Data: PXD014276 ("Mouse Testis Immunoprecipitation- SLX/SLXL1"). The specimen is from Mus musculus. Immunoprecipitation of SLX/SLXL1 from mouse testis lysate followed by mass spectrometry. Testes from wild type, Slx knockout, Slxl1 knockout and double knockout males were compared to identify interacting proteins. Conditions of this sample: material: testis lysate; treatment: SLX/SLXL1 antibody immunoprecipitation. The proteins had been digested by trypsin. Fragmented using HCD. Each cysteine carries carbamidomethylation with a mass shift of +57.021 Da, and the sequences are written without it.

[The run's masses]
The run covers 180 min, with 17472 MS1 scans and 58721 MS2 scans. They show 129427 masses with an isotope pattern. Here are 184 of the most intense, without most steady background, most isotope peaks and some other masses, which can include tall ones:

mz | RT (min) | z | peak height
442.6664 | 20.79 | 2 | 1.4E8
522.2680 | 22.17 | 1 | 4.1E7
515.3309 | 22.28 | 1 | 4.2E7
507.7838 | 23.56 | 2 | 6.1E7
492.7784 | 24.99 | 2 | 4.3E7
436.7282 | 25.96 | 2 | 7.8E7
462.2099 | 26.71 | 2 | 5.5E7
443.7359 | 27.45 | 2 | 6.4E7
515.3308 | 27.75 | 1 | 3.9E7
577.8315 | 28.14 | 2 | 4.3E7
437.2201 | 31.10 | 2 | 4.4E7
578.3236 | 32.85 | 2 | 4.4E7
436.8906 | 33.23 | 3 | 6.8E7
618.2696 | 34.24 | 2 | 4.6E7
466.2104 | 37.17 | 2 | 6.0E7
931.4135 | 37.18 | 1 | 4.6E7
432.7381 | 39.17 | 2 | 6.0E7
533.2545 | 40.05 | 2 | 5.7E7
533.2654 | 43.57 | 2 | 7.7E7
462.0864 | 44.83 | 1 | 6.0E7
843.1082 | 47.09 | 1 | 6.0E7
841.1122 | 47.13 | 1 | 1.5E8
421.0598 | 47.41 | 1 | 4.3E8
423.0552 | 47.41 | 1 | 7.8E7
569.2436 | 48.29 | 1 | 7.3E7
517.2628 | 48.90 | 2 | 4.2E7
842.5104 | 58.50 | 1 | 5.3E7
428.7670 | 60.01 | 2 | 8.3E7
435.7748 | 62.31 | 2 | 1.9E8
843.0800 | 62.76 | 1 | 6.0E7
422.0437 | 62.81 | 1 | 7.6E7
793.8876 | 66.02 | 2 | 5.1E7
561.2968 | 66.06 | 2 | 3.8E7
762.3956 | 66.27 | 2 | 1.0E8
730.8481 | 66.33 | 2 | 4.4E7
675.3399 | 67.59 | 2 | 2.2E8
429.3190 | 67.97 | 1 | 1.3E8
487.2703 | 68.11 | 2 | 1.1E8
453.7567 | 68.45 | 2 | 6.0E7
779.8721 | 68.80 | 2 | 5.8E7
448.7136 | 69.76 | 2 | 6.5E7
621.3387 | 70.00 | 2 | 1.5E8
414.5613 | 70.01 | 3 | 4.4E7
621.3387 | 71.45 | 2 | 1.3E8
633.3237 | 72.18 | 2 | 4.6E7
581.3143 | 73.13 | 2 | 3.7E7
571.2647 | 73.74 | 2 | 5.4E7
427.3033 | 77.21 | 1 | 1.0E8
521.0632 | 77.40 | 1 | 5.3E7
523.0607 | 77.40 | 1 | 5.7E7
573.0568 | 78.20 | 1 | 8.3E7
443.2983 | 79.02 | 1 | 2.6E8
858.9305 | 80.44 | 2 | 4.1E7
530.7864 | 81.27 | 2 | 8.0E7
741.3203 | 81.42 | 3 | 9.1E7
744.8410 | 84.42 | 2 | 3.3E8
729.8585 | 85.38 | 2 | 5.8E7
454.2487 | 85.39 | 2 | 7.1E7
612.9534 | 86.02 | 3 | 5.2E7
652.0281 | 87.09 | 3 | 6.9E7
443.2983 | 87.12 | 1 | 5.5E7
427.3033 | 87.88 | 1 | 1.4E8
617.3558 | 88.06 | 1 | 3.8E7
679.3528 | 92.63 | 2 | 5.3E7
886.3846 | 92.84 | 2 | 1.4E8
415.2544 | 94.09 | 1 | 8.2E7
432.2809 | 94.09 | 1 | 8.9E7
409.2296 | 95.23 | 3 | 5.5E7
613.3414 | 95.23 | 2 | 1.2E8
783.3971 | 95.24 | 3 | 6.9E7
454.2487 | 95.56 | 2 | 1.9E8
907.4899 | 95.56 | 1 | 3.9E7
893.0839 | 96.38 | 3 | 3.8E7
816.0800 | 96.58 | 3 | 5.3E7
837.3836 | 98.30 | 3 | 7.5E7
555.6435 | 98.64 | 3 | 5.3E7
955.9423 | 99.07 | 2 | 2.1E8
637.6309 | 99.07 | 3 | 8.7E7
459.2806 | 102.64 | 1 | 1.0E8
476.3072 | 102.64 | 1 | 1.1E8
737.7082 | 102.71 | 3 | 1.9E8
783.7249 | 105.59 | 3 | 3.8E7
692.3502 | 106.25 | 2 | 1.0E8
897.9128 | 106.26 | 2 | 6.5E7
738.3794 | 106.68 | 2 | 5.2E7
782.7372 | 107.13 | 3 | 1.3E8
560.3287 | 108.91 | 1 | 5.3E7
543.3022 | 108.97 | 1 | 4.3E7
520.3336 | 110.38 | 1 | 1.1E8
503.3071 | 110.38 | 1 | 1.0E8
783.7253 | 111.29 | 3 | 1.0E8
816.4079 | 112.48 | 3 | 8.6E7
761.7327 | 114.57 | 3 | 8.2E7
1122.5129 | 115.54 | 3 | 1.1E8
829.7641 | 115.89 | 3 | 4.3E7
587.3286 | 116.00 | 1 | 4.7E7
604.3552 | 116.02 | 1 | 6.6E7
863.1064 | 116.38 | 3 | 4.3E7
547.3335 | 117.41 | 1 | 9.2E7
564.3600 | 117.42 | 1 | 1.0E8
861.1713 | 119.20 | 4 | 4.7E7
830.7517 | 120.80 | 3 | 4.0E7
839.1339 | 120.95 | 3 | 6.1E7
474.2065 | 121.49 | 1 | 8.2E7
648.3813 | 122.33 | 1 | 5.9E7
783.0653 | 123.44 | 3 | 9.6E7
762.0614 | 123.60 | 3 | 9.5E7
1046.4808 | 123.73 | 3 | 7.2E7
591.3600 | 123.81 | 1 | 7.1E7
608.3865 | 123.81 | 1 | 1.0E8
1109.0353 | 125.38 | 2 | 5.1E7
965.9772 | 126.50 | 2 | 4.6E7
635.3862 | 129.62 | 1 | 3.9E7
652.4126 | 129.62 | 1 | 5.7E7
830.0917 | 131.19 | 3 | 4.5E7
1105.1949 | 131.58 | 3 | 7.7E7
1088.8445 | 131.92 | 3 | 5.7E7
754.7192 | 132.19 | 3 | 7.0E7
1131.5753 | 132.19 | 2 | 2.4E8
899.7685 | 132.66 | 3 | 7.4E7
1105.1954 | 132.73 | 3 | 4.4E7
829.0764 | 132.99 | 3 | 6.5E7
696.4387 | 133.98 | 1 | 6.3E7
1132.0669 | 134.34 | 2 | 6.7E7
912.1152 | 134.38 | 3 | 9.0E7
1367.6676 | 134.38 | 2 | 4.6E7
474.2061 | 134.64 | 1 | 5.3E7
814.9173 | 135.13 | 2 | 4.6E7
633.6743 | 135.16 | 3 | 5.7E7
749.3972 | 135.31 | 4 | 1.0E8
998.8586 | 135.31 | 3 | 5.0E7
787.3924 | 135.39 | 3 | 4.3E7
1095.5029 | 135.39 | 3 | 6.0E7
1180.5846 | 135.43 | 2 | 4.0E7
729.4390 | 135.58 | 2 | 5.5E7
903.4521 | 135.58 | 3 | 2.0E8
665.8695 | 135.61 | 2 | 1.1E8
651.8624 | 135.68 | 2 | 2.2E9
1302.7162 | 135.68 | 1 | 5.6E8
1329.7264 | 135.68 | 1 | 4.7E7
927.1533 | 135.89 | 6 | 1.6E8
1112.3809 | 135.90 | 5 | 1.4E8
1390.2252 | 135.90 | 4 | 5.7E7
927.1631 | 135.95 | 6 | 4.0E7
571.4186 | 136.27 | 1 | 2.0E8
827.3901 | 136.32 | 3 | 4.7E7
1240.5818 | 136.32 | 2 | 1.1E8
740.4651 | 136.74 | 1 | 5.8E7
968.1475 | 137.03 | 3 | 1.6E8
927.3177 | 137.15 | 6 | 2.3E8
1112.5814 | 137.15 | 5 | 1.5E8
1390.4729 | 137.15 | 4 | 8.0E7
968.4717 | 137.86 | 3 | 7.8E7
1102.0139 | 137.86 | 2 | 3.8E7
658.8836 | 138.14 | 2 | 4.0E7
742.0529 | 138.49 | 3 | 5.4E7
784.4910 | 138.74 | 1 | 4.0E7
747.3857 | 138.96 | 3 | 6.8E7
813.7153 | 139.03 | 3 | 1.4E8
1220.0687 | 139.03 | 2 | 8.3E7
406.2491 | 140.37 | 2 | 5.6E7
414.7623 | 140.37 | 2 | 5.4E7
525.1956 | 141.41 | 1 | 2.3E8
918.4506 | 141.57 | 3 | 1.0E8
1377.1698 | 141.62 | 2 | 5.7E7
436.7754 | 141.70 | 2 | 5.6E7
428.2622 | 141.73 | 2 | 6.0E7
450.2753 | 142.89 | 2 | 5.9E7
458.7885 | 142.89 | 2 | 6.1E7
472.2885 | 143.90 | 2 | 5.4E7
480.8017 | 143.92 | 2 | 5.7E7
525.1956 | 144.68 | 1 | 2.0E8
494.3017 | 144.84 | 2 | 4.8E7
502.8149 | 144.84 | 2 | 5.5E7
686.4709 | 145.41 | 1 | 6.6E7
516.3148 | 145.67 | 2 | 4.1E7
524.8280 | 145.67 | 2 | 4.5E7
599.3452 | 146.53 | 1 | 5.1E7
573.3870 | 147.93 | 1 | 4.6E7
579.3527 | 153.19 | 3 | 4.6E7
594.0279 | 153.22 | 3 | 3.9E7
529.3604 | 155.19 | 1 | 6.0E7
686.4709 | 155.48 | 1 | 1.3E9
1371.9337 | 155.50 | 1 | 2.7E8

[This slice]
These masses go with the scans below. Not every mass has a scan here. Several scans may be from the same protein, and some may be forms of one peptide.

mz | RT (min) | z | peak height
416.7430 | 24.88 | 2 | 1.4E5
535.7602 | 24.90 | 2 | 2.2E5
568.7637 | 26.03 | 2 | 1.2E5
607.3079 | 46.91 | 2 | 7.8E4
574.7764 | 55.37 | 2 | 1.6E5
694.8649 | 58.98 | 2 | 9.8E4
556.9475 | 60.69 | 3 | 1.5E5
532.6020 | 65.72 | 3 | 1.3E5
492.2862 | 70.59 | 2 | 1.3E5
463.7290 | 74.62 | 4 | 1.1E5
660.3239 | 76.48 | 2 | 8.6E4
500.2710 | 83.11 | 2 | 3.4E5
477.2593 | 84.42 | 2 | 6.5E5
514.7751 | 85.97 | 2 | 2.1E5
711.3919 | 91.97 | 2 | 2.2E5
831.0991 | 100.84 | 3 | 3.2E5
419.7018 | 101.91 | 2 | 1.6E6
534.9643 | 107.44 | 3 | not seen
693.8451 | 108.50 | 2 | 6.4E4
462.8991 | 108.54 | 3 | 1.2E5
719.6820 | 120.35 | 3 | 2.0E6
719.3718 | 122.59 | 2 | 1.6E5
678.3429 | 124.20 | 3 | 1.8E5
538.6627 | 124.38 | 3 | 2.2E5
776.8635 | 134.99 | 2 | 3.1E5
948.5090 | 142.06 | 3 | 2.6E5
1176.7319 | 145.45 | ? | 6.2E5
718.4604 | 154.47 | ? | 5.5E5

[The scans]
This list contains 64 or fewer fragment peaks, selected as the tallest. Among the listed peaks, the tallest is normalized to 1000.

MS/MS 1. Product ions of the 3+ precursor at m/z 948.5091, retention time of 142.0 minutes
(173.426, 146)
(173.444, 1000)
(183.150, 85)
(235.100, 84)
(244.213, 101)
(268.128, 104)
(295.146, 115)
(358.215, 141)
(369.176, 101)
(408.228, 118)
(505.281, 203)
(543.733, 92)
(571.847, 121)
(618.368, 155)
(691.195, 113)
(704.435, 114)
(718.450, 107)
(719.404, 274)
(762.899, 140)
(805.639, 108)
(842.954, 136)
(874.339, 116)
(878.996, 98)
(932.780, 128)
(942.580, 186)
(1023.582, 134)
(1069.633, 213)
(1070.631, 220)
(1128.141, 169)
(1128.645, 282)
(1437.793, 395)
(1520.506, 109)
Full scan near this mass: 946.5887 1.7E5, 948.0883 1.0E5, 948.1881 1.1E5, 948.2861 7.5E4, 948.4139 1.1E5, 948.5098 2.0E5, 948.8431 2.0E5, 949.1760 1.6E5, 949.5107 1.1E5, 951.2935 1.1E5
Best candidate: ESSPSTPIFFILSPGVDPLKDVEALGK - 0.60
Protein: Dynein axonemal heavy chain 17 (Dnah17, Q69Z23), if the peptide is right
Peak labels:
mz,ion
719.40,y14(2+)
1069.63,y10
1070.63,y10+i
1128.14,y21(2+)
1128.65,y21(2+)+i
1437.79,y14

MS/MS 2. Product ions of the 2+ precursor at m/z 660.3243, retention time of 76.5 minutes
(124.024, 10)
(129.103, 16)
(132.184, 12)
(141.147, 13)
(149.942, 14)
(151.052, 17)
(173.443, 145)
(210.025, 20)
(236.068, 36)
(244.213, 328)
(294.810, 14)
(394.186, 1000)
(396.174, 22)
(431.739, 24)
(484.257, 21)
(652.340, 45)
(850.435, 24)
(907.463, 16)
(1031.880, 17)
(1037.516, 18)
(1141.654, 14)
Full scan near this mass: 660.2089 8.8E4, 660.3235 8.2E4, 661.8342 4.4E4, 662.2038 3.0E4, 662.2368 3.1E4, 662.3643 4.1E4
Best candidate: EPWGPTPAPPDR - 0.90
Protein: DENN domain-containing protein 1A (Dennd1a, Q8K382)
Peak labels:
mz,ion
484.26,y4
652.34,y6
850.44,y8
907.46,y9

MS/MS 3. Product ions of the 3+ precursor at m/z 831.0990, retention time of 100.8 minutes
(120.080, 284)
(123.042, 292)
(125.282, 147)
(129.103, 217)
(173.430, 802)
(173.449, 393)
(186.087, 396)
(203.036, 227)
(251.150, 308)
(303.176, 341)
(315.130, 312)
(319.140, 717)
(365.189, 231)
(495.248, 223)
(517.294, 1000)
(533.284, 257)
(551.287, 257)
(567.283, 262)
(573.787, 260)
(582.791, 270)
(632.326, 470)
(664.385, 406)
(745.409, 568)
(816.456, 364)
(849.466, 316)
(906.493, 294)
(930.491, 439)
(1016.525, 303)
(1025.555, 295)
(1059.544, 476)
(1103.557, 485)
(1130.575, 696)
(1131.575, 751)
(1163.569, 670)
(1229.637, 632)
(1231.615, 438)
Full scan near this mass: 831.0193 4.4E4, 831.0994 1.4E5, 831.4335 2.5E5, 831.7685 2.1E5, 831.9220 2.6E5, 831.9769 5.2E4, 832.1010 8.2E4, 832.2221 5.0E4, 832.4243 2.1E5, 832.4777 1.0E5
Best candidate: LHNVSLGQGQEVVAENALDVAAEK - 0.99
Protein: Dynein axonemal heavy chain 17 (Dnah17, Q69Z23)
Peak labels:
mz,ion
129.10,y1-18
186.09,int(GQ)
251.15,b2
315.13,int(GQE)
365.19,b3
517.29,y5
533.28,b5-18
551.29,b5
573.79,b11-17(2+)
632.33,y6
664.39,b6
745.41,y7
816.46,y8
849.47,b8
906.49,b9
930.49,y9
1016.53,b10-18
1059.54,y10
1130.58,y11
1131.58,y11+i
1163.57,b11
1229.64,y12

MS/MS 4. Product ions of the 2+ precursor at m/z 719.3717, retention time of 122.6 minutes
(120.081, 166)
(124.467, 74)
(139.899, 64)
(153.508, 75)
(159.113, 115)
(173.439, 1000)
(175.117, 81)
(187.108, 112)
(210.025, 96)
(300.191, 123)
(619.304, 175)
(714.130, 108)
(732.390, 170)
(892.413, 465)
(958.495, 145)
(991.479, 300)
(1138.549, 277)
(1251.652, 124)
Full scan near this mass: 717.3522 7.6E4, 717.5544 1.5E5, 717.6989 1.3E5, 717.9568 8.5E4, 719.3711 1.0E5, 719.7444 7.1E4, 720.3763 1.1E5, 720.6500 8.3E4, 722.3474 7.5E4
Best candidate: SVLFVCLGNICR - 0.99
Protein: Low molecular weight phosphotyrosine protein phosphatase (Acp1, Q9D358)
Peak labels:
mz,ion
120.08,imm(F)
159.11,a2
175.12,y1
187.11,b2
300.19,b3
619.30,y5
732.39,y6
892.41,y7
991.48,y8
1138.55,y9

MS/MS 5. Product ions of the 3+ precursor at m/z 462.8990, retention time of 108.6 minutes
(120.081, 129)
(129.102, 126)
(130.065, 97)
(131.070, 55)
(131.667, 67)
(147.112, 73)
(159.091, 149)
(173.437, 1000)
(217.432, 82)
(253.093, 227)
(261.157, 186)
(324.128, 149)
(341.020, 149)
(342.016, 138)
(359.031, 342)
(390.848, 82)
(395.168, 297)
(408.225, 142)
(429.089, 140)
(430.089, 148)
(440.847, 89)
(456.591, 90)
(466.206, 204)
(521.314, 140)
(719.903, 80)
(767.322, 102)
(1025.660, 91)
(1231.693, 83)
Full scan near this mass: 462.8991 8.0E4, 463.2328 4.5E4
Best candidate: DHAAAWDVIFNK - 0.99
Protein: Cholesterol side-chain cleavage enzyme, mitochondrial (Cyp11a1, Q9QZ82)
Peak labels:
mz,ion
120.08,imm(F)
129.10,y1-18
147.11,y1
159.09,imm(W)
253.09,b2
261.16,y2
324.13,b3
395.17,b4
408.23,y3
466.21,b5
521.31,y4
767.32,b7

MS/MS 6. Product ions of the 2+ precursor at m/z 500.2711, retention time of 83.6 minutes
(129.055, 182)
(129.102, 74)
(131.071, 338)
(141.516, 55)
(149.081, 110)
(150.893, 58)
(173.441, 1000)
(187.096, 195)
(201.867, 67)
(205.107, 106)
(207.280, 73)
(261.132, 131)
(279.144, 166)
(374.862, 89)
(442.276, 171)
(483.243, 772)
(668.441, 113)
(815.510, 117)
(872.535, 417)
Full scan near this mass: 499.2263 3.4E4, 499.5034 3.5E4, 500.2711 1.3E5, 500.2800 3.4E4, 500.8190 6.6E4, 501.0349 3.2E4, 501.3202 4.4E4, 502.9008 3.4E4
Best candidate: no confident match

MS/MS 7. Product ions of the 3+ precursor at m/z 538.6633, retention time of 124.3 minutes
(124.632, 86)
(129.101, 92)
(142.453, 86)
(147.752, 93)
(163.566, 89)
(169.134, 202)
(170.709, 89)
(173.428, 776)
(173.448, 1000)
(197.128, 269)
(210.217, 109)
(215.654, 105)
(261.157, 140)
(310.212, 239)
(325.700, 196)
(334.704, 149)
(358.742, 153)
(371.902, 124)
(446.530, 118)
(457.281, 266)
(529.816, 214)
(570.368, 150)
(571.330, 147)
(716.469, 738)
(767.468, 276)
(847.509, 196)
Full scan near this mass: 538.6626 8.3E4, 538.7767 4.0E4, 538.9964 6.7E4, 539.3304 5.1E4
Best candidate: LKDLTPVMPVIFIK - 0.90
Protein: Dynein axonemal heavy chain 17 (Dnah17, Q69Z23)
Peak labels:
mz,ion
129.10,y1-18
310.21,y5(2+)
325.70,b6-18(2+)
334.70,b6(2+)
358.74,y6(2+)
457.28,int(PVIF)
570.37,int(PVIFI)
716.47,y6
767.47,b7
847.51,y7

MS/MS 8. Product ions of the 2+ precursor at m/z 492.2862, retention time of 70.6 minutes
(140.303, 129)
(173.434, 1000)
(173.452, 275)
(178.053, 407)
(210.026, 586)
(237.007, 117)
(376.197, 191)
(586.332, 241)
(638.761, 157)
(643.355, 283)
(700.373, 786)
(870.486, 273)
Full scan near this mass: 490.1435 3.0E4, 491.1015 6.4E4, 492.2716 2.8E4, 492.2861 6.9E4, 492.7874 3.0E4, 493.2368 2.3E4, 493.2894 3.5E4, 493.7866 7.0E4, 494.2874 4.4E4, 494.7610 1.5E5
Best candidate: LGLGGPIGSGR - 0.99
Protein: Epimerase family protein SDR39U1 (Sdr39u1, Q5M8N4)
Peak labels:
mz,ion
376.20,y4
586.33,y6
643.36,y7
700.37,y8
870.49,y10

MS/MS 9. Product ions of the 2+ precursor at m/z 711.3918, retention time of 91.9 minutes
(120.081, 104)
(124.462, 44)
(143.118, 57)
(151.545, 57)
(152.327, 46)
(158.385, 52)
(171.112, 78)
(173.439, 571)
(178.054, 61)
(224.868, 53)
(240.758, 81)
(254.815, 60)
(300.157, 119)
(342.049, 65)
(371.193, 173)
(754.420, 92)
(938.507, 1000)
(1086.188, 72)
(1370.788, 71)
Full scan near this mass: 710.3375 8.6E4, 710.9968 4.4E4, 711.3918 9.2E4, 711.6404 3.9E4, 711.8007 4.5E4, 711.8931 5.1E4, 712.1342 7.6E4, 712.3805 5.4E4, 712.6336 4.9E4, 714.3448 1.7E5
Best candidate: GLEALPSPSGQLPR - 0.90
Protein: Reproductive homeobox 8 (Rhox8, Q6VSS7)
Peak labels:
mz,ion
143.12,a2
171.11,b2
300.16,b3
371.19,b4
754.42,y7
938.51,y9

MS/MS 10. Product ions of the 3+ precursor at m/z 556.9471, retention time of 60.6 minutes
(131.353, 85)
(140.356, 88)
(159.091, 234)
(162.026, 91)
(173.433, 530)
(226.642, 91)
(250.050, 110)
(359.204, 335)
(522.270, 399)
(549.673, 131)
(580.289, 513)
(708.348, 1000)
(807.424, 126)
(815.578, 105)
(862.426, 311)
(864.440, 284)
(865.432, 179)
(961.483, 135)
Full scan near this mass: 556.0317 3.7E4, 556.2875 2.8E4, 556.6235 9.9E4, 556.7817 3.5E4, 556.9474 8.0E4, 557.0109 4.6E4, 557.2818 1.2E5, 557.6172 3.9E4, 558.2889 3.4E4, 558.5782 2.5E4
Best candidate: ATAHAGAPQGVWYPSR - 0.90
Protein: IQ domain-containing protein N (Iqcn, A0A1D5RMD1)
Peak labels:
mz,ion
159.09,imm(W)
359.20,y3
522.27,y4
580.29,b7
708.35,y5
807.42,y6
862.43,b10
864.44,y7
961.48,b11

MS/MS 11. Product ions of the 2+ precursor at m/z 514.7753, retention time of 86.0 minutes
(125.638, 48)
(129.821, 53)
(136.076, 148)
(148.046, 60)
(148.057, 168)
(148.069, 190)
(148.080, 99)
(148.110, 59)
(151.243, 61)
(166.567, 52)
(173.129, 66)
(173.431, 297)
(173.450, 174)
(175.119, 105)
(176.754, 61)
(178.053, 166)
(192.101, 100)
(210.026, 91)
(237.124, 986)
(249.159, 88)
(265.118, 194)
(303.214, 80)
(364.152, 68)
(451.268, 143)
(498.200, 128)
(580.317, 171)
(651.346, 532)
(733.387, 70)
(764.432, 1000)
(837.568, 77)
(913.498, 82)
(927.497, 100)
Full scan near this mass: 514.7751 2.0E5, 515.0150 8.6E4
Best candidate: TYLAEYIR - 0.99
Protein: Dynein axonemal heavy chain 17 (Dnah17, Q69Z23)
Peak labels:
mz,ion
136.08,imm(Y)
175.12,y1
237.12,a2
265.12,b2
364.15,int(AEY)
451.27,y3
580.32,y4
651.35,y5
764.43,y6
927.50,y7

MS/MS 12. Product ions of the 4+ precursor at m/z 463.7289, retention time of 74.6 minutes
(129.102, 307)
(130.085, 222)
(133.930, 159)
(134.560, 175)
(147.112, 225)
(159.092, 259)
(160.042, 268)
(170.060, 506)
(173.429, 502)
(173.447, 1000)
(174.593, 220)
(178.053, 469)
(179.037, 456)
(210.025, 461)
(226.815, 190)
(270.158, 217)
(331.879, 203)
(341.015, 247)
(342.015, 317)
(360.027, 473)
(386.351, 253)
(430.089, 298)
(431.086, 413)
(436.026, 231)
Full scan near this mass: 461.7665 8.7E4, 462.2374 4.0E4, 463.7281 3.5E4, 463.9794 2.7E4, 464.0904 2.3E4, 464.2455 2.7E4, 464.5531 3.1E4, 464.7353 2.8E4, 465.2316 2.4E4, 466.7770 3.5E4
Best candidate: unidentified

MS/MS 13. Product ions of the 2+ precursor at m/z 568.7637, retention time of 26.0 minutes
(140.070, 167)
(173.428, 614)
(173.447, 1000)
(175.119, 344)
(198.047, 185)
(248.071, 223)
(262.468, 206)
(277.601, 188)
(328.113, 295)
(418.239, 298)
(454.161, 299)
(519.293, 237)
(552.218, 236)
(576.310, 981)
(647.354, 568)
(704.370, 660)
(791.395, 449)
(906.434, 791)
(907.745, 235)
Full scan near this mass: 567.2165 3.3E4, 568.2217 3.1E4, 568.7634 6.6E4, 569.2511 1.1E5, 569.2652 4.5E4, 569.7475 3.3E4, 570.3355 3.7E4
Best candidate: ETDSGAGTGVSR - 0.99
Protein: Dynein axonemal heavy chain 17 (Dnah17, Q69Z23)
Peak labels:
mz,ion
175.12,y1
328.11,b3-18
418.24,y4
519.29,y5
576.31,y6
647.35,y7
704.37,y8
791.40,y9
906.43,y10

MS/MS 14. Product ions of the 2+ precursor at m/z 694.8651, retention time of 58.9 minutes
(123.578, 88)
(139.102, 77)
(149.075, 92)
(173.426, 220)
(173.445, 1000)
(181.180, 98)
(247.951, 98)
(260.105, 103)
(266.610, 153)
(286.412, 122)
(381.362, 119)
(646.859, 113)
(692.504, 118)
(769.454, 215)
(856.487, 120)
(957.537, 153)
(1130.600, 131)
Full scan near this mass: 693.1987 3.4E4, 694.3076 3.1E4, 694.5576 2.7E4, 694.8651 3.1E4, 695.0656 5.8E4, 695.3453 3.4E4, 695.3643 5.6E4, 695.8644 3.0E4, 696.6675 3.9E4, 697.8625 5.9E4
Best candidate: MQATTSPTSPVIR - 0.90
Protein: IQ domain-containing protein N (Iqcn, A0A1D5RMD1)
Peak labels:
mz,ion
260.11,b2
769.45,y7
856.49,y8
957.54,y9

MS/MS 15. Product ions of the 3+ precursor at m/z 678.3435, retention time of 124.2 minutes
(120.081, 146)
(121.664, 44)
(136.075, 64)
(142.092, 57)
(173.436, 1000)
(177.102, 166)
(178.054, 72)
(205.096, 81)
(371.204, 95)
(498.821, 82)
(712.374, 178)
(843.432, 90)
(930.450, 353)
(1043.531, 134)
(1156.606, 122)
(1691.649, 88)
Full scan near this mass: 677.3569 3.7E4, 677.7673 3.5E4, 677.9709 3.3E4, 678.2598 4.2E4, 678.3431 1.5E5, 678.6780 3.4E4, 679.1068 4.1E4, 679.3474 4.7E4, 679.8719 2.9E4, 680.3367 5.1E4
Best candidate: GFTSQVEQLISMGANVHSK - 0.90
Protein: 3'-5' RNA helicase YTHDC2 (Ythdc2, B2RR83)
Peak labels:
mz,ion
120.08,imm(F)
177.10,a2
205.10,b2
371.20,y3
712.37,y7
930.45,y9
1043.53,y10
1156.61,y11

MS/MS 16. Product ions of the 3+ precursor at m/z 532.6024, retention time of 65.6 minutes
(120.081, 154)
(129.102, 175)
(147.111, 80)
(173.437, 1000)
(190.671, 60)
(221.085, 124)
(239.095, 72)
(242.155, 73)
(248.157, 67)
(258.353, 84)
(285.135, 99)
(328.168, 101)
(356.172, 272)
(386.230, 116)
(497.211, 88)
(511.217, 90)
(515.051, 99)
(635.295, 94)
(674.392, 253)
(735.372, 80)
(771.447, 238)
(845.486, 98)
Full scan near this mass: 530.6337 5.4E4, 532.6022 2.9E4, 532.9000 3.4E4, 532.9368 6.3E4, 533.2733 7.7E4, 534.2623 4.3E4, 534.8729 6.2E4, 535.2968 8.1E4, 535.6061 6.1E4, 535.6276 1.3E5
Best candidate: FHAPEDQPPVMVTK - 0.90
Protein: IQ domain-containing protein N (Iqcn, A0A1D5RMD1)
Peak labels:
mz,ion
120.08,imm(F)
129.10,y1-18
147.11,y1
248.16,y2
285.14,b2
328.17,int(PVM)
356.17,b3
386.23,y7(2+)
674.39,y6
771.45,y7

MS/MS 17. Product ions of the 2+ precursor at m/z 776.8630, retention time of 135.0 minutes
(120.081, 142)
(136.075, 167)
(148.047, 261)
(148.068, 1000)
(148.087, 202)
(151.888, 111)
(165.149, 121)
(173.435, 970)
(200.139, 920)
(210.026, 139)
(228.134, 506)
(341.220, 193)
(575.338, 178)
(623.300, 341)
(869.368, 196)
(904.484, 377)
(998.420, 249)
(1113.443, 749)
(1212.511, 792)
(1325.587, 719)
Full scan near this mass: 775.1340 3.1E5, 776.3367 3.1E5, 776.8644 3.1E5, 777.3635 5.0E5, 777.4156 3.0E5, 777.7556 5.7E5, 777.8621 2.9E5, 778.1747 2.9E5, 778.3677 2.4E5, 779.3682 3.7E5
Best candidate: NILVDEMDMMVSR - 0.99
Protein: IQ domain-containing protein N (Iqcn, A0A1D5RMD1)
Peak labels:
mz,ion
200.14,a2
228.13,b2
341.22,b3
623.30,y5
869.37,y7
998.42,y8
1113.44,y9
1212.51,y10
1325.59,y11

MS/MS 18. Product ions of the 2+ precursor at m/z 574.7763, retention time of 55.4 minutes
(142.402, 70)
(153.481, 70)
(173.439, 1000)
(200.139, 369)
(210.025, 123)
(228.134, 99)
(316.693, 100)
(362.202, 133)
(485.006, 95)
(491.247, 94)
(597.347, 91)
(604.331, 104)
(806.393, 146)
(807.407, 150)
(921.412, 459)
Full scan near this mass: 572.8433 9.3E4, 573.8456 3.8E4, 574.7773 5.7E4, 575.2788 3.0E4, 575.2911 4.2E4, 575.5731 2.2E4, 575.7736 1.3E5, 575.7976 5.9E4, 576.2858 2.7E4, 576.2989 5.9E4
Best candidate: NLDSDIEGSAK - 0.99
Protein: Dynein axonemal heavy chain 17 (Dnah17, Q69Z23)
Peak labels:
mz,ion
200.14,a2
228.13,b2
362.20,y4
491.25,y5
604.33,y6
806.39,y8
921.41,y9

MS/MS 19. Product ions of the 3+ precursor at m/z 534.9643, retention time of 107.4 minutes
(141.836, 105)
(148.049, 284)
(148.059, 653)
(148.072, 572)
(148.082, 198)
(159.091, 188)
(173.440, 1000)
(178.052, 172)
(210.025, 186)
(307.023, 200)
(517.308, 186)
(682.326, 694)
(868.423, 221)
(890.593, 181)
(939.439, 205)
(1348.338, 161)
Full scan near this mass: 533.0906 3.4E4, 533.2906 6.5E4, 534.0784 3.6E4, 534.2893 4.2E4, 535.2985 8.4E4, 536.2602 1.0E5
Best candidate: QVLLPIAWPEHSGR - 0.60
Protein: IQ domain-containing protein N (Iqcn, A0A1D5RMD1), if the peptide is right
Peak labels:
mz,ion
159.09,imm(W)
682.33,y6
868.42,y7
939.44,y8

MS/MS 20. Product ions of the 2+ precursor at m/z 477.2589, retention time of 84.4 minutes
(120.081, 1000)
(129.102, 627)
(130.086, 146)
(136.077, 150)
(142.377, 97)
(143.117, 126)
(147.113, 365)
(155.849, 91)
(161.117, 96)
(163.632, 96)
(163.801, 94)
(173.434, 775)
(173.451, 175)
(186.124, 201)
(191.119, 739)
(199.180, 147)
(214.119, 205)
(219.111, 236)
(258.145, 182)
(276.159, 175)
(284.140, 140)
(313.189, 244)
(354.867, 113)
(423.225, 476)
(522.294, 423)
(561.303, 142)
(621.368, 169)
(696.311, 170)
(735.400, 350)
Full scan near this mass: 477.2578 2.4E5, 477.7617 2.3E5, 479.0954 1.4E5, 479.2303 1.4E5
Best candidate: AFNVVFEK - 0.99
Protein: Dynein axonemal heavy chain 17 (Dnah17, Q69Z23)
Peak labels:
mz,ion
120.08,imm(F)
129.10,y1-18
130.09,y1-17
147.11,y1
186.12,int(NV-28)
191.12,a2
214.12,int(NV)
219.11,b2
258.15,y2-18
276.16,y2
313.19,int(NVV)
423.23,y3
522.29,y4
621.37,y5
735.40,y6

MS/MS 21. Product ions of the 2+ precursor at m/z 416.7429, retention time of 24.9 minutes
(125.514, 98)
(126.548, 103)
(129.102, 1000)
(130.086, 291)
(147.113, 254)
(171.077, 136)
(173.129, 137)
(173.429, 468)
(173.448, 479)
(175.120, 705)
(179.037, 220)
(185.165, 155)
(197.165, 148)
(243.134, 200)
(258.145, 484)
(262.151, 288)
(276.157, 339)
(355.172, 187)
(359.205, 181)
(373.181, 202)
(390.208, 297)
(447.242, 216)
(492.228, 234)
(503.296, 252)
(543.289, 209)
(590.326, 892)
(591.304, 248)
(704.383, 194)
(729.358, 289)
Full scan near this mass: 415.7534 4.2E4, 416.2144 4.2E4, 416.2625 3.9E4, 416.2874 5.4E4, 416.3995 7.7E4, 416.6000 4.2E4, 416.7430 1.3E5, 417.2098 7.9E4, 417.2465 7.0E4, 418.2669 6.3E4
Best candidate: KLVTDEK - 0.90
Protein: Low molecular weight phosphotyrosine protein phosphatase (Acp1, Q9D358)
Peak labels:
mz,ion
129.10,y1-18
130.09,y1-17
147.11,y1
258.15,y2-18
276.16,y2
492.23,y4
591.30,y5
704.38,y6

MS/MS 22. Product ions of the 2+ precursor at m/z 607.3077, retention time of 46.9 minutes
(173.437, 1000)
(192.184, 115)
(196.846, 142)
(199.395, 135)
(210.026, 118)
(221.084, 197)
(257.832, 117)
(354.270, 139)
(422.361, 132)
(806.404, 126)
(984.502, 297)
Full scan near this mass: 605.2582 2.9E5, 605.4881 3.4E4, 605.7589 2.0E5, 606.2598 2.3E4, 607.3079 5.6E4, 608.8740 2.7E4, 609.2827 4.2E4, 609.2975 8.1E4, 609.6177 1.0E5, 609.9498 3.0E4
Best candidate: TQSQTFLSSSK - 0.60
Protein: IQ domain-containing protein N (Iqcn, A0A1D5RMD1), if the peptide is right
Peak labels:
mz,ion
806.40,b7
984.50,y9

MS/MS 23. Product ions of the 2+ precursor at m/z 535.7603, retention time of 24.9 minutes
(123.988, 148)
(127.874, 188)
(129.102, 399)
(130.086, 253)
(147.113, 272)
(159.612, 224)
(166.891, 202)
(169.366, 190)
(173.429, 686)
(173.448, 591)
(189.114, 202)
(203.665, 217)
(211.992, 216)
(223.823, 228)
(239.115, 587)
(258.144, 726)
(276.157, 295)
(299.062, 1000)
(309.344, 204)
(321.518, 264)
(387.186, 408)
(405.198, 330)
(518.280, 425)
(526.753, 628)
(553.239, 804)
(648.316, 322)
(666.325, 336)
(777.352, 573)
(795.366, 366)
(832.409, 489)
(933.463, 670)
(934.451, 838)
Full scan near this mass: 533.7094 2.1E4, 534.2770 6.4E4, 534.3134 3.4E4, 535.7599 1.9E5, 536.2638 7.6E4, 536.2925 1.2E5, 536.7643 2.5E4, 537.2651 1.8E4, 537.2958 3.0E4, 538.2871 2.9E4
Best candidate: HTANEIEEK - 0.99
Protein: Dynein axonemal heavy chain 17 (Dnah17, Q69Z23)
Peak labels:
mz,ion
129.10,y1-18
130.09,y1-17
147.11,y1
239.12,b2
258.14,y2-18
276.16,y2
387.19,y3-18
405.20,y3
518.28,y4
526.75,p-18(2+)
553.24,b5
648.32,b6-18
666.33,b6
777.35,b7-18
795.37,b7
832.41,y7
933.46,y8

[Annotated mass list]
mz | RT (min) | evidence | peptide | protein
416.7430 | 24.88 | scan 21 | KLVTDEK | Acp1
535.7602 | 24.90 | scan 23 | HTANEIEEK | Dnah17
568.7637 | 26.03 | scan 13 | ETDSGAGTGVSR | Dnah17
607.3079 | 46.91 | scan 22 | TQSQTFLSSSK (uncertain) | Iqcn, if the peptide is right
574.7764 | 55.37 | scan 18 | NLDSDIEGSAK | Dnah17
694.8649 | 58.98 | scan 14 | MQATTSPTSPVIR | Iqcn
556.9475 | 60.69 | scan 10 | ATAHAGAPQGVWYPSR | Iqcn
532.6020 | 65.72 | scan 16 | FHAPEDQPPVMVTK | Iqcn
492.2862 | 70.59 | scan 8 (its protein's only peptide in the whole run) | LGLGGPIGSGR | Sdr39u1 (rests on one peptide)
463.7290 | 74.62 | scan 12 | no label | -
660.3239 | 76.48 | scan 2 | EPWGPTPAPPDR | Dennd1a
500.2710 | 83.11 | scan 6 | no label | -
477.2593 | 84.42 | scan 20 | AFNVVFEK | Dnah17
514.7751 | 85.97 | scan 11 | TYLAEYIR | Dnah17
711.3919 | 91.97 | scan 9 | GLEALPSPSGQLPR | Rhox8
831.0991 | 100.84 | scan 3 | LHNVSLGQGQEVVAENALDVAAEK | Dnah17
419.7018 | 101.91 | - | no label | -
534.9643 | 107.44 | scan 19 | QVLLPIAWPEHSGR (uncertain) | Iqcn, if the peptide is right
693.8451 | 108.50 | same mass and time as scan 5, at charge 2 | DHAAAWDVIFNK | Cyp11a1
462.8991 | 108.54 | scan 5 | DHAAAWDVIFNK | Cyp11a1
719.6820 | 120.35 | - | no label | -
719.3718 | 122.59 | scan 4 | SVLFVCLGNICR | Acp1
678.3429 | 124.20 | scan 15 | GFTSQVEQLISMGANVHSK | Ythdc2
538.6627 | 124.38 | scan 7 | LKDLTPVMPVIFIK | Dnah17
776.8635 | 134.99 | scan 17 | NILVDEMDMMVSR | Iqcn
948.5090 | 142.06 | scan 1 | ESSPSTPIFFILSPGVDPLKDVEALGK (uncertain) | Dnah17, if the peptide is right
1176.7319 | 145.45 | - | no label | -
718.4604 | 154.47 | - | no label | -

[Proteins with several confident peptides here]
- Scans 3, 7, 11, 13, 18, 20 and 23: 7 peptides of Dynein axonemal heavy chain 17 (Dnah17, Q69Z23). These scans cover residues 3609-3617, 3665-3672, 3772-3782, 3889-3912, 4096-4103, 4173-4184 and 4415-4428 of its 4481 residues. Scan 1 may belong here too.
- Scans 4 and 21: 2 peptides of Low molecular weight phosphotyrosine protein phosphatase (Acp1, Q9D358). These scans cover residues 8-19 and 29-35 of its 158 residues.
- Scans 10, 14, 16 and 17: 4 peptides of IQ domain-containing protein N (Iqcn, A0A1D5RMD1). These scans cover residues 73-85, 154-167, 328-340 and 1140-1155 of its 1437 residues. Scans 19 and 22 may belong here too.